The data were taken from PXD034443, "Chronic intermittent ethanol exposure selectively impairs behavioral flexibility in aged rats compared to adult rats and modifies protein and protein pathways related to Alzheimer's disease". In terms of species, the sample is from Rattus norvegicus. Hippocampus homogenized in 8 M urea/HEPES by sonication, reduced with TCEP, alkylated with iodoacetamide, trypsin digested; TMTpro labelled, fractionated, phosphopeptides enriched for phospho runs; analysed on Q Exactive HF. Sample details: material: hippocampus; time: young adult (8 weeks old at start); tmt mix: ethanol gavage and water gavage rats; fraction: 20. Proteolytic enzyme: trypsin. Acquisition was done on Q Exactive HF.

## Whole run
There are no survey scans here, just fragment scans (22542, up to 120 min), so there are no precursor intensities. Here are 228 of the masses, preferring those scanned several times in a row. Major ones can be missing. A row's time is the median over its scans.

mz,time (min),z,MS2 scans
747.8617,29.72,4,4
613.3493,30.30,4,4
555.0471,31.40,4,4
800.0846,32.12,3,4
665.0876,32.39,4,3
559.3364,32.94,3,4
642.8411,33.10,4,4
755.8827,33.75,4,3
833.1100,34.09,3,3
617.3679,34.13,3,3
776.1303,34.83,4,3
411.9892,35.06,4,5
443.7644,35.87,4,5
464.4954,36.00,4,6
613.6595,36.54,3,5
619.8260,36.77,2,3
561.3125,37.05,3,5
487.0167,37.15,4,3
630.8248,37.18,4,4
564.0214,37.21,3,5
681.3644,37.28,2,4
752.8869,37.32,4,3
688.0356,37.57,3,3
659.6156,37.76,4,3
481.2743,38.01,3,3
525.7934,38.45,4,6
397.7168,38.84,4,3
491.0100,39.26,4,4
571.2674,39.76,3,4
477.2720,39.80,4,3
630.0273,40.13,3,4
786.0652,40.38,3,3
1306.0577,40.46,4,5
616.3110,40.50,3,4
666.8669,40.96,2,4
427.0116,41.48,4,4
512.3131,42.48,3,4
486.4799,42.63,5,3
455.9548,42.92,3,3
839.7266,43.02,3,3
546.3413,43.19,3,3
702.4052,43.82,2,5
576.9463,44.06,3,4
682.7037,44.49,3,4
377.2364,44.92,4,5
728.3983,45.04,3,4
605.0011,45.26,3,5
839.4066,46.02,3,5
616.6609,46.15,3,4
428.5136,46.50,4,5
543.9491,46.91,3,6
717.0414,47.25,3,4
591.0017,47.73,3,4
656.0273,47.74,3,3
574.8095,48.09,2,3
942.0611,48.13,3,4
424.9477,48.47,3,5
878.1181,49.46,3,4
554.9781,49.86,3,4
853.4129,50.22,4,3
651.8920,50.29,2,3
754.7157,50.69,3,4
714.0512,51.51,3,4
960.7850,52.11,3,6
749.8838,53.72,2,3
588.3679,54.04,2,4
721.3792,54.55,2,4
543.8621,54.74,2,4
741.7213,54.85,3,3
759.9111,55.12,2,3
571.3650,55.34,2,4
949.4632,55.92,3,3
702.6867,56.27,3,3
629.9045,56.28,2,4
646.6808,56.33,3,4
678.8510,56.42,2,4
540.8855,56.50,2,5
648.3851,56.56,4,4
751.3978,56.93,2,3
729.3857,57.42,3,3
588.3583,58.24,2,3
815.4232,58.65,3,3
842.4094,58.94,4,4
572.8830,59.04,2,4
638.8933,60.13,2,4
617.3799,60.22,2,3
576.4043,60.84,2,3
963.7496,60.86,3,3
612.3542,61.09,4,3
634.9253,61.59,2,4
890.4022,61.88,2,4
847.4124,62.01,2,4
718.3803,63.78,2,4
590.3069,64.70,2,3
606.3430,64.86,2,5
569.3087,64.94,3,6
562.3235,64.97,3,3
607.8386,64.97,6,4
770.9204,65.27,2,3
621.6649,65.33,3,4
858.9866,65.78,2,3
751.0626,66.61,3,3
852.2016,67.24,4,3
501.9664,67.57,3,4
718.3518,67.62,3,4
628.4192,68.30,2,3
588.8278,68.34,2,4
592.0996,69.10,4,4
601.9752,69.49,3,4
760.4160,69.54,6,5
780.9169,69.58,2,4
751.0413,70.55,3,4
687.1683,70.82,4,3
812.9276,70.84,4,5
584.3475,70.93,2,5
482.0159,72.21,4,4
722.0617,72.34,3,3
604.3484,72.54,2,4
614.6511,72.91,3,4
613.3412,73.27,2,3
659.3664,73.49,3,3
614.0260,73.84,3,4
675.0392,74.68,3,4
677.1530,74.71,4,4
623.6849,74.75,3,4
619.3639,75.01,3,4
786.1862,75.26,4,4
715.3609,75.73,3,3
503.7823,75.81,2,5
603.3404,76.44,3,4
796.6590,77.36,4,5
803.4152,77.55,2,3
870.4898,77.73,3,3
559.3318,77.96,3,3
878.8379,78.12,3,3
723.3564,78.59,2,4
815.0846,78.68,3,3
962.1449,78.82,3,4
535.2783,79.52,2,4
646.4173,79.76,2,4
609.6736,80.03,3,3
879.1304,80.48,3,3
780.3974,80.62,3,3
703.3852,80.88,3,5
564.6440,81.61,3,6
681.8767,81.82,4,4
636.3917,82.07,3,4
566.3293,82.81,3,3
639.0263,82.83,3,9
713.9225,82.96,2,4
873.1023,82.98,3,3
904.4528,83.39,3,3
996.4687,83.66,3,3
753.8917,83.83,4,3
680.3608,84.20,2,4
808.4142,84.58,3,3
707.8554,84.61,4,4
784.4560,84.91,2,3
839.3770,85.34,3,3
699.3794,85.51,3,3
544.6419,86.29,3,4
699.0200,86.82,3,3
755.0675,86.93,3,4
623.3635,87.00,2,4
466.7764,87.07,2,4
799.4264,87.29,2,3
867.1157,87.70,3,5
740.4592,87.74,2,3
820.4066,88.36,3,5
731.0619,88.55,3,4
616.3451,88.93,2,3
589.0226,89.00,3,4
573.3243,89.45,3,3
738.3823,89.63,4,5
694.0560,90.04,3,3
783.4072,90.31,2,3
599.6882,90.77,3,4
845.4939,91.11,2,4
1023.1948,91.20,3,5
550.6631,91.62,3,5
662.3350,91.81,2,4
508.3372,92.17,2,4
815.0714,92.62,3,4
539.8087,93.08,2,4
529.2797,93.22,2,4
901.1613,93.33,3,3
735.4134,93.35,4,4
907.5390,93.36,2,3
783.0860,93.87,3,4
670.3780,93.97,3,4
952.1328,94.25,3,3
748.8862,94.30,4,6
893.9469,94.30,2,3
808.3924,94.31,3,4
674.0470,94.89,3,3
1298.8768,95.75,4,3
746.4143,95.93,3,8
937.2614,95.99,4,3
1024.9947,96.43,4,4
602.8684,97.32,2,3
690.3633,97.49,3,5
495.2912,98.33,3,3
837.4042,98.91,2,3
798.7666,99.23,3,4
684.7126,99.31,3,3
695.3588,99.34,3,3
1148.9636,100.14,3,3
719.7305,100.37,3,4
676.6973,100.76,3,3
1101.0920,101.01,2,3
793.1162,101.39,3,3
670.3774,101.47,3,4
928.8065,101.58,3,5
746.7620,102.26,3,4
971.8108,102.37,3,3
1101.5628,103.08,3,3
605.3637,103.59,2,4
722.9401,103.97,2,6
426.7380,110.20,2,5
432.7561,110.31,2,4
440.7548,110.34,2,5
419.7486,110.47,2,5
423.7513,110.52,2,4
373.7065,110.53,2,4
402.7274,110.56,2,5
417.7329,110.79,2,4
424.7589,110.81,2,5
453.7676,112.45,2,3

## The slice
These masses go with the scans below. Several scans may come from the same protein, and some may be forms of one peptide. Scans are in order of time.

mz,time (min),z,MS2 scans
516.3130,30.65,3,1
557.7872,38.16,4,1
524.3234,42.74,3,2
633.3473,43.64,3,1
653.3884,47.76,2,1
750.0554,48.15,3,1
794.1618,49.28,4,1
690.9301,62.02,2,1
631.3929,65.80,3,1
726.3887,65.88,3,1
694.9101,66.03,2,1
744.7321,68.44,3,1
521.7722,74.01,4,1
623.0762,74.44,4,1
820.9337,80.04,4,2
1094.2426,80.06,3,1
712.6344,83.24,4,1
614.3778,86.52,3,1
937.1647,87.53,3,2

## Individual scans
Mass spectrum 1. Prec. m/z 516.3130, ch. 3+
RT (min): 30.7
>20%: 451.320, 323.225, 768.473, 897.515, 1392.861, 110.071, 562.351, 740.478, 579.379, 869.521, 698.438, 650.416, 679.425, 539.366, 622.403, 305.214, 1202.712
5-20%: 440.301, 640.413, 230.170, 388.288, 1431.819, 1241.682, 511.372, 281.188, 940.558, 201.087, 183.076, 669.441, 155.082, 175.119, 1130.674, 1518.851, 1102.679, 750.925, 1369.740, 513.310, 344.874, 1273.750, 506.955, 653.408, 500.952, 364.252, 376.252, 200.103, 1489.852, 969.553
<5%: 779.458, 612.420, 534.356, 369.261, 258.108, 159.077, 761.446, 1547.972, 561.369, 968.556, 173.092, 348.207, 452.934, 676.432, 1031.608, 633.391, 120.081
Interpretation: RIVAVTGAEAQK[+304.2071] (confidence 0.99)
Source protein: Alanine--tRNA ligase, cytoplasmic (Aars1, P50475)
Annotation:
451.320 y1
579.379 y2
650.416 y3
779.458 y4
369.261 b3
440.301 b4
539.366 b5
640.413 b6
768.473 b8
897.515 b9
968.556 b10
561.369 y2-H2O
562.351 y2-NH3
633.391 y3-NH3
761.446 y4-H2O
622.403 b6-H2O
679.425 b7-H2O
511.372 a5
612.420 a6
740.478 a8
869.521 a9
940.558 a10
159.077 internal TG
173.092 internal AE-CO
183.076 internal AE-H2O
200.103 internal AQ
201.087 internal AE
258.108 internal GAE
305.214 intact tag

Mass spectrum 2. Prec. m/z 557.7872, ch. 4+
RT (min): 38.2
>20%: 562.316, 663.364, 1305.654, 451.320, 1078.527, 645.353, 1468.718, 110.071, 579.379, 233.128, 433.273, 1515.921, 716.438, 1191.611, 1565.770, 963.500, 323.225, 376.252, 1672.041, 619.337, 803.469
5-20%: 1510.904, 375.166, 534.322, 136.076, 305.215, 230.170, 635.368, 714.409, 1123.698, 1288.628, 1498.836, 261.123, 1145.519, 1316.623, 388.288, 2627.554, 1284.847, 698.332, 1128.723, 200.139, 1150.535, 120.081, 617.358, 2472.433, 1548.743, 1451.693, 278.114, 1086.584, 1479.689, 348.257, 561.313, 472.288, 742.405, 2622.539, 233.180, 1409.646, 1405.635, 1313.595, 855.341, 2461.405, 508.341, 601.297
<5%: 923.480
Interpretation: [+304.2071]-AGETPYNIDC[+57.0215]SHQK[+304.2071] (confidence 0.99)
Source protein: Kinase D-interacting substrate of 220 kDa (Kidins220, Q9EQG6)
Annotation:
451.320 y1
579.379 y2
716.438 y3
803.469 y4
963.500 y5
1078.527 y6
1191.611 y7
1305.654 y8
1468.718 y9
1565.770 y10
376.252 b1
433.273 b2
562.316 b3
663.364 b4
923.480 b6
1288.628 y8-NH3
1451.693 y9-NH3
1548.743 y10-NH3
645.353 b4-H2O
742.405 b5-H2O
348.257 a1
534.322 a3
635.368 a4
233.128 internal PY-CO
261.123 internal PY
278.114 internal YN
375.166 internal PYN
110.071 imm H
136.076 imm Y
305.215 intact tag

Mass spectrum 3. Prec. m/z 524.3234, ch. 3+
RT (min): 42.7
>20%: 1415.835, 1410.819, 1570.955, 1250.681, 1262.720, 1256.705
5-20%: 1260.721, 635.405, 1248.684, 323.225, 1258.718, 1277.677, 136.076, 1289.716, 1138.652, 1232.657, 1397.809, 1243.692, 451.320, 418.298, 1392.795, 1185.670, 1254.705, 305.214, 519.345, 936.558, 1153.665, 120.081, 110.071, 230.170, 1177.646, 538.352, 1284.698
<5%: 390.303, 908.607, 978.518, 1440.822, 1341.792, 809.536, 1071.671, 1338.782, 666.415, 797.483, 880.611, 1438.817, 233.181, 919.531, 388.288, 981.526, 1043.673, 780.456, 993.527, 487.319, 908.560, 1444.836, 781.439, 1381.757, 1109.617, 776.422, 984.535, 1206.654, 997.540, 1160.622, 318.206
Interpretation: [+304.2071]-ITFNRPSK[+304.2071] (confidence 0.90)
Source protein: Enoyl-CoA delta isomerase 2 (Eci2, Q5XIC0)
Annotation:
451.320 y1
538.352 y2
635.405 y3
318.206 y3^2
1153.665 y7
418.298 b1
519.345 b2
666.415 b3
780.456 b4
936.558 b5
919.531 b5-NH3
390.303 a1
908.560 a5
1570.955 p
120.081 imm F
305.214 intact tag

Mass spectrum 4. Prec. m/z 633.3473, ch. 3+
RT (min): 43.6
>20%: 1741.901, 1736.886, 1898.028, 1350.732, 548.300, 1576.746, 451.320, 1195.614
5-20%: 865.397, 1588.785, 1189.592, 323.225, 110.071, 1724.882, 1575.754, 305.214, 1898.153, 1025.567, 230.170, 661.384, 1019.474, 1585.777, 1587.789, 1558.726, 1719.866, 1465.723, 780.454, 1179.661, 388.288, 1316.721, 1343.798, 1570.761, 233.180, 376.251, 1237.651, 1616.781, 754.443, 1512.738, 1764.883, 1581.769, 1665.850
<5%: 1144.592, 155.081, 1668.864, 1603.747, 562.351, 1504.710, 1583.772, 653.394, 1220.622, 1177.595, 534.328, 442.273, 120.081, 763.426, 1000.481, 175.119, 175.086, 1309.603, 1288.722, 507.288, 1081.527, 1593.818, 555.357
Interpretation: [+304.2071]-AGDLPDRDTW[+15.9949]K[+304.2071] (confidence 0.90)
Source protein: Sodium- and chloride-dependent GABA transporter 1 (Slc6a1, P23978)
Annotation:
451.320 y1
653.394 y2
754.443 y3
1025.567 y5
1237.651 y7
1350.732 y8
376.251 b1
548.300 b3
661.384 b4
1144.592 b8
1220.622 y7-NH3
1898.028 p
305.214 intact tag

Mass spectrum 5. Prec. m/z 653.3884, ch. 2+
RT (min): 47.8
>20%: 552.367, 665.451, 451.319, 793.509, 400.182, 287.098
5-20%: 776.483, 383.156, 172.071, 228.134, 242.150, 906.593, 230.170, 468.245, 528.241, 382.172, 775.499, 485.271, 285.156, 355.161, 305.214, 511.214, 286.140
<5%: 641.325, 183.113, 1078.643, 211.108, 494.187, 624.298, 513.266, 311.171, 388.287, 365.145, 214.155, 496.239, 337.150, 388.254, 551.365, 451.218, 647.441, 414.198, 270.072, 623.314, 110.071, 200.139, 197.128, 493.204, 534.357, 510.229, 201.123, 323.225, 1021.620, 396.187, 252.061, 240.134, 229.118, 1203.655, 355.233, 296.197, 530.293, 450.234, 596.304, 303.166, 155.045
Interpretation: INGDLQITK[+304.2071] (confidence 0.99)
Source protein: Galectin (Lgalsl, B4F7A3)
Annotation:
451.319 y1
552.367 y2
665.451 y3
793.509 y4
906.593 y5
1021.620 y6
1078.643 y7
228.134 b2
285.156 b3
400.182 b4
513.266 b5
641.325 b6
534.357 y2-H2O
647.441 y3-H2O
775.499 y4-H2O
776.483 y4-NH3
388.254 y4-H2O^2
211.108 b2-NH3
382.172 b4-H2O
383.156 b4-NH3
496.239 b5-NH3
623.314 b6-H2O
624.298 b6-NH3
200.139 a2
485.271 a5
172.071 internal NG
201.123 internal DL-CO
214.155 internal LQ-CO
229.118 internal DL
242.150 internal LQ
286.140 internal GDL
287.098 internal NGD
355.233 internal LQI
414.198 internal GDLQ
305.214 intact tag

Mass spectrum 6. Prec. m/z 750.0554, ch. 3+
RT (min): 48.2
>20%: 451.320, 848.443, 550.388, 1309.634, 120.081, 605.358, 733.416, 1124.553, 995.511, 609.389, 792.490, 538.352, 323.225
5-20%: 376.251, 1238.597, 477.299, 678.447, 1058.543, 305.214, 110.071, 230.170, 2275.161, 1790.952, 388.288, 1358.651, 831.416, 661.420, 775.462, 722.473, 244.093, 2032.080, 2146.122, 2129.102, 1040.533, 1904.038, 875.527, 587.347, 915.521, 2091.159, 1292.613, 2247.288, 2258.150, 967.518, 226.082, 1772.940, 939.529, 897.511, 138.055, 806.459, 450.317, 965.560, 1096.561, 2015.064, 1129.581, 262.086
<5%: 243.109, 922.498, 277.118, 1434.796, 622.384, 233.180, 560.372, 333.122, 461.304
Interpretation: [+304.2071]-ATQQDFENAM[+15.9949]NQVK[+304.2071] (confidence 0.99)
Source protein: Enoyl-CoA delta isomerase 2 (Eci2, Q5XIC0)
Annotation:
451.320 y1
550.388 y2
678.447 y3
792.490 y4
939.529 y5
376.251 b1
477.299 b2
605.358 b3
733.416 b4
848.443 b5
995.511 b6
1124.553 b7
1238.597 b8
1309.634 b9
661.420 y3-NH3
775.462 y4-NH3
875.527 y5-CH4SO
922.498 y5-NH3
587.347 b3-H2O
831.416 b5-NH3
1292.613 b9-NH3
967.518 a6
1096.561 a7
243.109 internal NQ
244.093 internal QD
262.086 internal M[+15.9949]N
277.118 internal FE
333.122 internal NAM[+15.9949]
120.081 imm F
305.214 intact tag

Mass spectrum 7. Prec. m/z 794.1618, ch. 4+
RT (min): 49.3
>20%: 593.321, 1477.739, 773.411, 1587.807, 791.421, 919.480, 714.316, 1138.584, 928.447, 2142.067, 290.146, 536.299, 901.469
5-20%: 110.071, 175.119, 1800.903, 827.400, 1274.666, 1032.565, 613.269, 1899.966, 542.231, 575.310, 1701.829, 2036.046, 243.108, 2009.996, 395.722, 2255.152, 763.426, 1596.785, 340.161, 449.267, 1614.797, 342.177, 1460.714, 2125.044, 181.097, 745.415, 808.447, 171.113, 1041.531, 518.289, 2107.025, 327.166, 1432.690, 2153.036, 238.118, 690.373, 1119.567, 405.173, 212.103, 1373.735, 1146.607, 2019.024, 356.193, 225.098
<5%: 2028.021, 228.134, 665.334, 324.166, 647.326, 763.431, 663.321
Interpretation: [+304.2071]-GSSGPTQINQVVSHPNQPLTITAHDDR (confidence 0.99)
Source protein: Striatin 4 (Strn4, A0A8I6AK86)
Annotation:
175.119 y1
290.146 y2
405.173 y3
542.231 y4
613.269 y5
714.316 y6
827.400 y7
928.447 y8
1041.531 y9
1138.584 y10
1477.739 y13
1614.797 y14
1701.829 y15
1800.903 y16
1899.966 y17
2028.021 y18
2142.067 y19
2255.152 y20
449.267 b2
536.299 b3
593.321 b4
690.373 b5
791.421 b6
919.480 b7
1032.565 b8
1146.607 b9
1274.666 b10
1373.735 b11
2036.046 b17
1460.714 y13-NH3
1596.785 y14-H2O
2009.996 y18-H2O
2125.044 y19-NH3
1119.567 y20-NH3^2
518.289 b3-H2O
575.310 b4-H2O
773.411 b6-H2O
901.469 b7-H2O
2019.024 b17-NH3
763.426 a6
212.103 internal PN
225.098 internal SH
228.134 internal IN
243.108 internal NQ
324.166 internal VSH
327.166 internal PTQ
340.161 internal PNQ
342.177 internal NQV
356.193 internal QIN
110.071 imm H

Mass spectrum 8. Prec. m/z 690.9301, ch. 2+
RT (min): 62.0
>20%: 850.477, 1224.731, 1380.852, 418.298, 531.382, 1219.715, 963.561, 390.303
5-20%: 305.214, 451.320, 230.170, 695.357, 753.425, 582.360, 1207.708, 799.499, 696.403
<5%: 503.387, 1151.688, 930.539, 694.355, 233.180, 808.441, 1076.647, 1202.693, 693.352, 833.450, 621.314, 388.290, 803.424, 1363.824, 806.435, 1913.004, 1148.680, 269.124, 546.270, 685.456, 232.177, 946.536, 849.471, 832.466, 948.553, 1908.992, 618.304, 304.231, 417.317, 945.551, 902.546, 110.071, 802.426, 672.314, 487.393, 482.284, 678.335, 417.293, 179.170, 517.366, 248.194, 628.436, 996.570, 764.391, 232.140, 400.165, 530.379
Interpretation: [+304.2071]-ILPGNMK[+304.2071] (confidence 0.99)
Source protein: Alanine--tRNA ligase, cytoplasmic (Aars1, P50475)
Annotation:
451.320 y1
582.360 y2
696.403 y3
753.425 y4
850.477 y5
963.561 y6
482.284 y6^2
418.298 b1
531.382 b2
628.436 b3
685.456 b4
799.499 b5
930.539 b6
833.450 y5-NH3
946.536 y6-NH3
390.303 a1
503.387 a2
902.546 a6
1380.852 p
269.124 internal PGN
400.165 internal PGNM
305.214 intact tag

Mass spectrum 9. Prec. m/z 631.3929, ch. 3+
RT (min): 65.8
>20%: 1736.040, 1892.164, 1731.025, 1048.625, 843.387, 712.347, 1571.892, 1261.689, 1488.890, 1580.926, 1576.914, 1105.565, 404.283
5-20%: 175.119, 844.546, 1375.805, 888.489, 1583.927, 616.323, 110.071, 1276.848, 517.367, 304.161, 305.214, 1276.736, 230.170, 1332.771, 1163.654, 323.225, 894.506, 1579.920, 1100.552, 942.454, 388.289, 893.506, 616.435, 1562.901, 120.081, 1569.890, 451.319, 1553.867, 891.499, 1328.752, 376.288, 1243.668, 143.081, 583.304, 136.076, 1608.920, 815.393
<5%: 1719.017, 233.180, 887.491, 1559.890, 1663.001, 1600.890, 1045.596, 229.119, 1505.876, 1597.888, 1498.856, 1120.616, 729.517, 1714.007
Interpretation: [+304.2071]-VIVLDK[+304.2071]PC[+57.0215]LAR (confidence 0.99)
Source protein: IQ motif and SEC7 domain-containing protein 3 (Iqsec3, Q76M68)
Annotation:
175.119 y1
616.323 y5
1048.625 y6
1163.654 y7
1276.736 y8
1375.805 y9
1488.890 y10
404.283 b1
517.367 b2
616.435 b3
729.517 b4
844.546 b5
1276.848 b6
376.288 a1
1892.164 p
305.214 intact tag

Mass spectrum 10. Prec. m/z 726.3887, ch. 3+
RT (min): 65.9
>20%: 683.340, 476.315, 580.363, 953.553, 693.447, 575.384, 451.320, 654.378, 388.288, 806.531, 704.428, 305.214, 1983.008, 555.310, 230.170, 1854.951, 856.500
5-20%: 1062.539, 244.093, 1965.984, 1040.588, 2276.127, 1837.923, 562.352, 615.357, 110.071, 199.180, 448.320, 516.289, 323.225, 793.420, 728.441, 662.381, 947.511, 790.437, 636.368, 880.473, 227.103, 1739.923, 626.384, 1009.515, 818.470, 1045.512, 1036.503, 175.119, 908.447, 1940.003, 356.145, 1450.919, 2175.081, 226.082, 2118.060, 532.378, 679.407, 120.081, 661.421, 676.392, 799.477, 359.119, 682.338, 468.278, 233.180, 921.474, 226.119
Interpretation: [+304.2071]-YSVPEEQSPGALVGNVAR (confidence 0.99)
Source protein: Cadherin-related neuronal receptor c2 (Pcdhac2, Q767H7)
Annotation:
175.119 y1
516.289 y5
615.357 y6
728.441 y7
799.477 y8
856.500 y9
953.553 y10
1040.588 y11
468.278 b1
555.310 b2
654.378 b3
880.473 b5
1009.515 b6
636.368 b3-H2O
626.384 a3
226.119 internal PGA
356.145 internal PEE
305.214 intact tag

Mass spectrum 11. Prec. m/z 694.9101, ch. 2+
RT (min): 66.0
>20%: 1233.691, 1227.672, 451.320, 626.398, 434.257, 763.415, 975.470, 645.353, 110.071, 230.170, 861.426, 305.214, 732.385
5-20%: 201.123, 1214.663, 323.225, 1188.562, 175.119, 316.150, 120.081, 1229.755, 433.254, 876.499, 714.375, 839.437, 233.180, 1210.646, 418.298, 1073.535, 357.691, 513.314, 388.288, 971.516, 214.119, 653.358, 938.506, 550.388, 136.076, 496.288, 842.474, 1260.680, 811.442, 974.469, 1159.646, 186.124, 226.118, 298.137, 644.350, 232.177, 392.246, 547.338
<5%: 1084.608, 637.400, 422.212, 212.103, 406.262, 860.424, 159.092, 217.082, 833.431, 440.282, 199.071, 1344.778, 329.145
Interpretation: [+304.2071]-IETDLPQIR (confidence 0.50)
Source protein: Sister chromatid cohesion protein PDS5 homolog A (Pds5a, A4L9P7), if the peptide is right
Annotation:
175.119 y1
513.314 y4
626.398 y5
842.474 y7
971.516 y8
418.298 b1
547.338 b2
763.415 b4
876.499 b5
496.288 y4-NH3
305.214 intact tag

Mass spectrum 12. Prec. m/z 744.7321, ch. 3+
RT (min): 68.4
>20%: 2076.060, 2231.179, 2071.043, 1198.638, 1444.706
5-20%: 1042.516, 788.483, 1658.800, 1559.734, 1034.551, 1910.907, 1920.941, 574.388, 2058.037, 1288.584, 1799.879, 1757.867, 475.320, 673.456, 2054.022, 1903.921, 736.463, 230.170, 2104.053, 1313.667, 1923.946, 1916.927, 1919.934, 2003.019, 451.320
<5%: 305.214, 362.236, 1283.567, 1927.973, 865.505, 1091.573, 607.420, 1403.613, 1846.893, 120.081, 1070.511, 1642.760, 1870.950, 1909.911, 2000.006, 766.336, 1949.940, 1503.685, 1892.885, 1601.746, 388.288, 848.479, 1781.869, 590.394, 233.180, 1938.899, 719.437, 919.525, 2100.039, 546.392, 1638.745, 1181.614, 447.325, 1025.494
Interpretation: [+304.2071]-GLVVDMDGFEEERK[+304.2071] (confidence 0.99)
Source protein: Alanine--tRNA ligase, cytoplasmic (Aars1, P50475)
Annotation:
451.320 y1
607.420 y2
736.463 y3
865.505 y4
1198.638 y7
1313.667 y8
1444.706 y9
1559.734 y10
1658.800 y11
1757.867 y12
1870.950 y13
362.236 b1
475.320 b2
574.388 b3
673.456 b4
788.483 b5
919.525 b6
1034.551 b7
1091.573 b8
1781.869 b13
590.394 y2-NH3
719.437 y3-NH3
848.479 y4-NH3
1181.614 y7-NH3
447.325 a2
546.392 a3
120.081 imm F
305.214 intact tag

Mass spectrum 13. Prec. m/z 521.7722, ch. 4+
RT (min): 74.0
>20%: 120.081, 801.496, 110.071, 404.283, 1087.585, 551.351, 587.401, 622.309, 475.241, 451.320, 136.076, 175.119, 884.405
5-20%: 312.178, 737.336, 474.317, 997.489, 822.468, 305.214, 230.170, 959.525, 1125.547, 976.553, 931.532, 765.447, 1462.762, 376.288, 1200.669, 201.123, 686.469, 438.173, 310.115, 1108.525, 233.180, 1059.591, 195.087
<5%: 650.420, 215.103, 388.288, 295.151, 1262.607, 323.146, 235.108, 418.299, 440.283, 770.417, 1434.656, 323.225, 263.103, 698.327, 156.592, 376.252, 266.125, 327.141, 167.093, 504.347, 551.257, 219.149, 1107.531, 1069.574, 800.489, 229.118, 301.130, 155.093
Interpretation: [+304.2071]-VFVDGHQLFDFYHR (confidence 0.99)
Source protein: Galectin (Lgalsl, B4F7A3)
Annotation:
175.119 y1
312.178 y2
156.592 y2^2
475.241 y3
622.309 y4
737.336 y5
884.405 y6
997.489 y7
1125.547 y8
1262.607 y9
1434.656 y11
404.283 b1
551.351 b2
650.420 b3
765.447 b4
822.468 b5
959.525 b6
1087.585 b7
1200.669 b8
1462.762 b10
295.151 y2-NH3
1107.531 y8-H2O
1108.525 y8-NH3
1069.574 b7-H2O
376.288 a1
931.532 a6
1059.591 a7
167.093 internal GH-CO
195.087 internal GH
215.103 internal VD
235.108 internal FD-CO
263.103 internal FD
266.125 internal HQ
301.130 internal YH
310.115 internal DGH
323.146 internal GHQ
438.173 internal DGHQ
110.071 imm H
120.081 imm F
136.076 imm Y
305.214 intact tag

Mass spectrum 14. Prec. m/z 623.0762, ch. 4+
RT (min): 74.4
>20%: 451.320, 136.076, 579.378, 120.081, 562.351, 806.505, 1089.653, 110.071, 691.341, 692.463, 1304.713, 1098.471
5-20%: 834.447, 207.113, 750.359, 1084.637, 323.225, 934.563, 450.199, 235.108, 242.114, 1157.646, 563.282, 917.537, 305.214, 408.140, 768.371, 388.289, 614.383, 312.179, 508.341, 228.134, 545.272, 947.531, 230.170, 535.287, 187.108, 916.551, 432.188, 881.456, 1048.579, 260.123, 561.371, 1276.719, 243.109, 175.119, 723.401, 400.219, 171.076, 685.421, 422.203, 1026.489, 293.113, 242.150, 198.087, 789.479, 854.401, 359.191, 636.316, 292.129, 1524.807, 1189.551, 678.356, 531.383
Interpretation: YAGSALQYEDVSTAVQNLQK[+304.2071] (confidence 0.99)
Source protein: Vacuolar protein sorting-associated protein VTA1 homolog (Vta1, A6JP73)
Annotation:
451.320 y1
579.378 y2
692.463 y3
806.505 y4
934.563 y5
235.108 b2
292.129 b3
450.199 b5
563.282 b6
691.341 b7
854.401 b8
1098.471 b10
561.371 y2-H2O
562.351 y2-NH3
789.479 y4-NH3
917.537 y5-NH3
432.188 b5-H2O
545.272 b6-H2O
207.113 a2
422.203 a5
535.287 a6
187.108 internal VS
228.134 internal VQ
242.114 internal STA-H2O
242.150 internal LQ
243.109 internal QN
260.123 internal STA
293.113 internal YE
359.191 internal VSTA
400.219 internal SALQ
408.140 internal YED
136.076 imm Y
305.214 intact tag

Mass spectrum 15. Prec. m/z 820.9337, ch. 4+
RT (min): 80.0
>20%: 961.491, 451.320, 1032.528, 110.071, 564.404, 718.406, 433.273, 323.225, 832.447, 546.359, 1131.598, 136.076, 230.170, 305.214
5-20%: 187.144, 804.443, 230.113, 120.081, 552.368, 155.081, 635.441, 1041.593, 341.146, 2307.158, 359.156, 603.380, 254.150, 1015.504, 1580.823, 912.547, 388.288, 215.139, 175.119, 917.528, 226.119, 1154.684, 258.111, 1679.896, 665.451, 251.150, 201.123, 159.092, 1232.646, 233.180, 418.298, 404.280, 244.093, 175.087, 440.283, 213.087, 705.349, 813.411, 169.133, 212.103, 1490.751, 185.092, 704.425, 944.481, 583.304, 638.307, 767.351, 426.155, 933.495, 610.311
Interpretation: [+304.2071]-QLGDNEAVTQEIVGC[+57.0215]AHLENYALK[+304.2071] (confidence 0.99)
Source protein: Vacuolar protein sorting-associated protein VTA1 homolog (Vta1, A6JP73)
Annotation:
451.320 y1
564.404 y2
635.441 y3
912.547 y5
1041.593 y6
1154.684 y7
433.273 b1
546.359 b2
603.380 b3
718.406 b4
832.447 b5
961.491 b6
1032.528 b7
1131.598 b8
1232.646 b9
1015.504 b7-NH3
933.495 a6
201.123 internal VT
212.103 internal TQ-H2O
230.113 internal TQ
244.093 internal NE
251.150 internal HL
258.111 internal QE
341.146 internal TQE-H2O
359.156 internal TQE
426.155 internal GC[+57.0215]AH
110.071 imm H
136.076 imm Y
305.214 intact tag

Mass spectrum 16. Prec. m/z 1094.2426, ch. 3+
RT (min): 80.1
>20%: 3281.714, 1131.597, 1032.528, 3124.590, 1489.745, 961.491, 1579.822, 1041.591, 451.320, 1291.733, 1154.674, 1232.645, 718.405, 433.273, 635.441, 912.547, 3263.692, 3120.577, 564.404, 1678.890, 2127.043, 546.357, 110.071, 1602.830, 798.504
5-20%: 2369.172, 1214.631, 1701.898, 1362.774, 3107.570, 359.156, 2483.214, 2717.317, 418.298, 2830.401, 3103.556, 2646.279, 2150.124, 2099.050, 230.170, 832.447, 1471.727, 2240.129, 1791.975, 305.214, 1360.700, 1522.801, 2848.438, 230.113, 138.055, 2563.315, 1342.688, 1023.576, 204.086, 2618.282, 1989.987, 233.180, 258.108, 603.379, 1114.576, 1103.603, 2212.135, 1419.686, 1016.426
Same neutral mass as scan 15, in a different charge state and at about the same time. Recurring here: scan 15's b8, b9, y1, y2, y3, y5, y6 and y7.
Interpretation: [+304.2071]-QLGDNEAVTQEIVGC[+57.0215]AHLENYALK[+304.2071] (confidence 0.99)
Source protein: Vacuolar protein sorting-associated protein VTA1 homolog (Vta1, A6JP73)
Annotation:
451.320 y1
564.404 y2
635.441 y3
798.504 y4
912.547 y5
1041.591 y6
1154.674 y7
1291.733 y8
1362.774 y9
1522.801 y10
1579.822 y11
1678.890 y12
1791.975 y13
2150.124 y16
2563.315 y20
2848.438 y23
433.273 b1
546.357 b2
603.379 b3
718.405 b4
832.447 b5
961.491 b6
1032.528 b7
1131.597 b8
1232.645 b9
1360.700 b10
1489.745 b11
1602.830 b12
1701.898 b13
1989.987 b16
2127.043 b17
2240.129 b18
2369.172 b19
2483.214 b20
2646.279 b21
2717.317 b22
2830.401 b23
1023.576 y6-H2O
1114.576 b8-NH3
1214.631 b9-H2O
1342.688 b10-H2O
1471.727 b11-H2O
1103.603 a8
2099.050 a17
2212.135 a18
2618.282 a21
230.113 internal TQ
258.108 internal QE
359.156 internal TQE
110.071 imm H
305.214 intact tag

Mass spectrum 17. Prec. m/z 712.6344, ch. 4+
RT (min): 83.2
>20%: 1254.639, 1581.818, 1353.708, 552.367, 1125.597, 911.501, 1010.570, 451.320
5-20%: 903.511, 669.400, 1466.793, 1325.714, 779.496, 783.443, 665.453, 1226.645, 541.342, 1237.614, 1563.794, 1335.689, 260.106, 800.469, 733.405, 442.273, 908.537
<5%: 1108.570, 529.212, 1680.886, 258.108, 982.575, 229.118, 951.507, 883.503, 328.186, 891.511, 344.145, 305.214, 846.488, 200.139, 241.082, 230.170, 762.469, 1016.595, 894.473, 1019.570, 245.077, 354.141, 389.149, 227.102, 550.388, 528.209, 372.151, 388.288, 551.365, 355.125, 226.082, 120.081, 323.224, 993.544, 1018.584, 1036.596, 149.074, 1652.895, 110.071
Interpretation: [+304.2071]-HVQNQVDEVIDVMQENITK[+304.2071] (confidence 0.99)
Source protein: Vesicle-associated membrane protein 4 (Vamp4, A0ABK0M2V9)
Annotation:
451.320 y1
552.367 y2
665.453 y3
779.496 y4
908.537 y5
1036.596 y6
442.273 b1
541.342 b2
669.400 b3
783.443 b4
911.501 b5
1010.570 b6
1125.597 b7
1254.639 b8
1353.708 b9
1466.793 b10
1581.818 b11
1680.886 b12
762.469 y4-NH3
891.511 y5-NH3
1018.584 y6-H2O
1019.570 y6-NH3
894.473 b5-NH3
993.544 b6-NH3
1108.570 b7-NH3
1237.614 b8-NH3
1335.689 b9-H2O
1563.794 b11-H2O
883.503 a5
982.575 a6
1226.645 a8
1325.714 a9
1652.895 a12
229.118 internal EV
245.077 internal DE
258.108 internal QE
260.106 internal MQ
328.186 internal VID
344.145 internal VDE
354.141 internal QEN-H2O
372.151 internal QEN
389.149 internal MQE
110.071 imm H
305.214 intact tag

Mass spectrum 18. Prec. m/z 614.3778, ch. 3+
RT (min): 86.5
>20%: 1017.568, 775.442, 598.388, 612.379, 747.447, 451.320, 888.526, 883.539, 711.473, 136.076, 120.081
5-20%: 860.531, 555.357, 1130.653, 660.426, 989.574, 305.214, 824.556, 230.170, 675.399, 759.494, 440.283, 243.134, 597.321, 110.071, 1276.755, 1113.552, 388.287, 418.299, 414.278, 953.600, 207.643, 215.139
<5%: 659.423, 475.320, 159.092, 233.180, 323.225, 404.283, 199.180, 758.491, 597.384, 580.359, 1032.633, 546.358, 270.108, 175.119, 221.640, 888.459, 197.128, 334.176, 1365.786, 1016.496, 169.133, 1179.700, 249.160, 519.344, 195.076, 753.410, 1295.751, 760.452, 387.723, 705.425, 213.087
Interpretation: [+304.2071]-HIGYLELLFK[+304.2071] (confidence 0.99)
Source protein: Kinase D-interacting substrate of 220 kDa (Kidins220, Q9EQG6)
Annotation:
451.320 y1
598.388 y2
711.473 y3
824.556 y4
953.600 y5
221.640 b1^2
555.357 b2
612.379 b3
775.442 b4
888.526 b5
1017.568 b6
1130.653 b7
414.278 a1
747.447 a4
860.531 a5
989.574 a6
215.139 internal LE-CO
243.134 internal LE
334.176 internal IGY
110.071 imm H
120.081 imm F
136.076 imm Y
305.214 intact tag

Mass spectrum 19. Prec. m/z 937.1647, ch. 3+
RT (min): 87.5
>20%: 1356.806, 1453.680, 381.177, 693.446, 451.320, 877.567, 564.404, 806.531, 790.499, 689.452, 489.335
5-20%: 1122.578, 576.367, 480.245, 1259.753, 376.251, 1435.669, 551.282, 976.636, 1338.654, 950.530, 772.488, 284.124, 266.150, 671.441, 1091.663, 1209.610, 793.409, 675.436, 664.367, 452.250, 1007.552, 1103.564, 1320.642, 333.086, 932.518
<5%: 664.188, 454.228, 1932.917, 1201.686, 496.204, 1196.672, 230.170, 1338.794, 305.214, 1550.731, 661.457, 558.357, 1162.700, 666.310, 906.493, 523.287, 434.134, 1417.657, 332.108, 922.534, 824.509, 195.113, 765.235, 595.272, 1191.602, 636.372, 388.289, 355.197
Interpretation: [+304.2071]-AISLTC[+57.0215]GDSEDPPADVAIELK[+304.2071] (confidence 0.99)
Source protein: Galectin (Lgalsl, B4F7A3)
Annotation:
451.320 y1
564.404 y2
693.446 y3
806.531 y4
877.567 y5
976.636 y6
1091.663 y7
1162.700 y8
1259.753 y9
1356.806 y10
376.251 b1
489.335 b2
576.367 b3
689.452 b4
790.499 b5
950.530 b6
1007.552 b7
1122.578 b8
1209.610 b9
1338.654 b10
1453.680 b11
1550.731 b12
1932.917 b16
675.436 y3-H2O
1338.794 y10-H2O
558.357 b3-H2O
671.441 b4-H2O
772.488 b5-H2O
932.518 b6-H2O
1191.602 b9-H2O
1320.642 b10-H2O
1435.669 b11-H2O
661.457 a4
922.534 a6
195.113 internal PP
266.150 internal PPA
284.124 internal PAD
332.108 internal DSE
333.086 internal C[+57.0215]GD
381.177 internal DPPA
434.134 internal TC[+57.0215]GD
454.228 internal PADVA
480.245 internal PPADV
551.282 internal PPADVA
305.214 intact tag

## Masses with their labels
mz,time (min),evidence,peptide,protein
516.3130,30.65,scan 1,RIVAVTGAEAQK[+304.2071],Aars1
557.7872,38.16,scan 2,[+304.2071]-AGETPYNIDC[+57.0215]SHQK[+304.2071],Kidins220
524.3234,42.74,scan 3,[+304.2071]-ITFNRPSK[+304.2071],Eci2
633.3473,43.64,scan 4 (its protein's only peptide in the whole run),[+304.2071]-AGDLPDRDTW[+15.9949]K[+304.2071],Slc6a1 (rests on one peptide)
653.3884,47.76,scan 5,INGDLQITK[+304.2071],Lgalsl
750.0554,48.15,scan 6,[+304.2071]-ATQQDFENAM[+15.9949]NQVK[+304.2071],Eci2
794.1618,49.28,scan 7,[+304.2071]-GSSGPTQINQVVSHPNQPLTITAHDDR,Strn4
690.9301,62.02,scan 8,[+304.2071]-ILPGNMK[+304.2071],Aars1
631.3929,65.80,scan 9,[+304.2071]-VIVLDK[+304.2071]PC[+57.0215]LAR,Iqsec3
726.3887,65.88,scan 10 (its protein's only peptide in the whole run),[+304.2071]-YSVPEEQSPGALVGNVAR,Pcdhac2 (rests on one peptide)
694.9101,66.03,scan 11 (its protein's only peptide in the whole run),[+304.2071]-IETDLPQIR (uncertain),"Pds5a, if the peptide is right (rests on one peptide)"
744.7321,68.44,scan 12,[+304.2071]-GLVVDMDGFEEERK[+304.2071],Aars1
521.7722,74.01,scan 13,[+304.2071]-VFVDGHQLFDFYHR,Lgalsl
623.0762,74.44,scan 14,YAGSALQYEDVSTAVQNLQK[+304.2071],Vta1
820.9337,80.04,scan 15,[+304.2071]-QLGDNEAVTQEIVGC[+57.0215]AHLENYALK[+304.2071],Vta1
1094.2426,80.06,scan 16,[+304.2071]-QLGDNEAVTQEIVGC[+57.0215]AHLENYALK[+304.2071],Vta1
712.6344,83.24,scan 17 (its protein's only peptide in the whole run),[+304.2071]-HVQNQVDEVIDVMQENITK[+304.2071],Vamp4 (rests on one peptide)
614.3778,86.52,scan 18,[+304.2071]-HIGYLELLFK[+304.2071],Kidins220
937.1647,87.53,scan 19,[+304.2071]-AISLTC[+57.0215]GDSEDPPADVAIELK[+304.2071],Lgalsl

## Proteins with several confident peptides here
- Scans 1, 8 and 12: 3 peptides of Alanine--tRNA ligase, cytoplasmic (Aars1, P50475). These scans cover residues 166-172, 433-446 and 751-762 of its 968 residues.
- Scans 2 and 18: 2 peptides of Kinase D-interacting substrate of 220 kDa (Kidins220, Q9EQG6). These scans cover residues 403-416 and 567-576 of its 1762 residues.
- Scans 3 and 6: 2 peptides of Enoyl-CoA delta isomerase 2 (Eci2, Q5XIC0). These scans cover residues 36-49 and 151-158 of its 391 residues.
- Scans 5, 13 and 19: 3 peptides of Galectin (Lgalsl, B4F7A3). These scans cover residues 240-260, 309-322 and 334-342 of its 344 residues.
- Scans 14, 15 and 16: 2 peptides of Vacuolar protein sorting-associated protein VTA1 homolog (Vta1, A6JP73). These scans cover residues 73-96 and 280-299 of its 309 residues.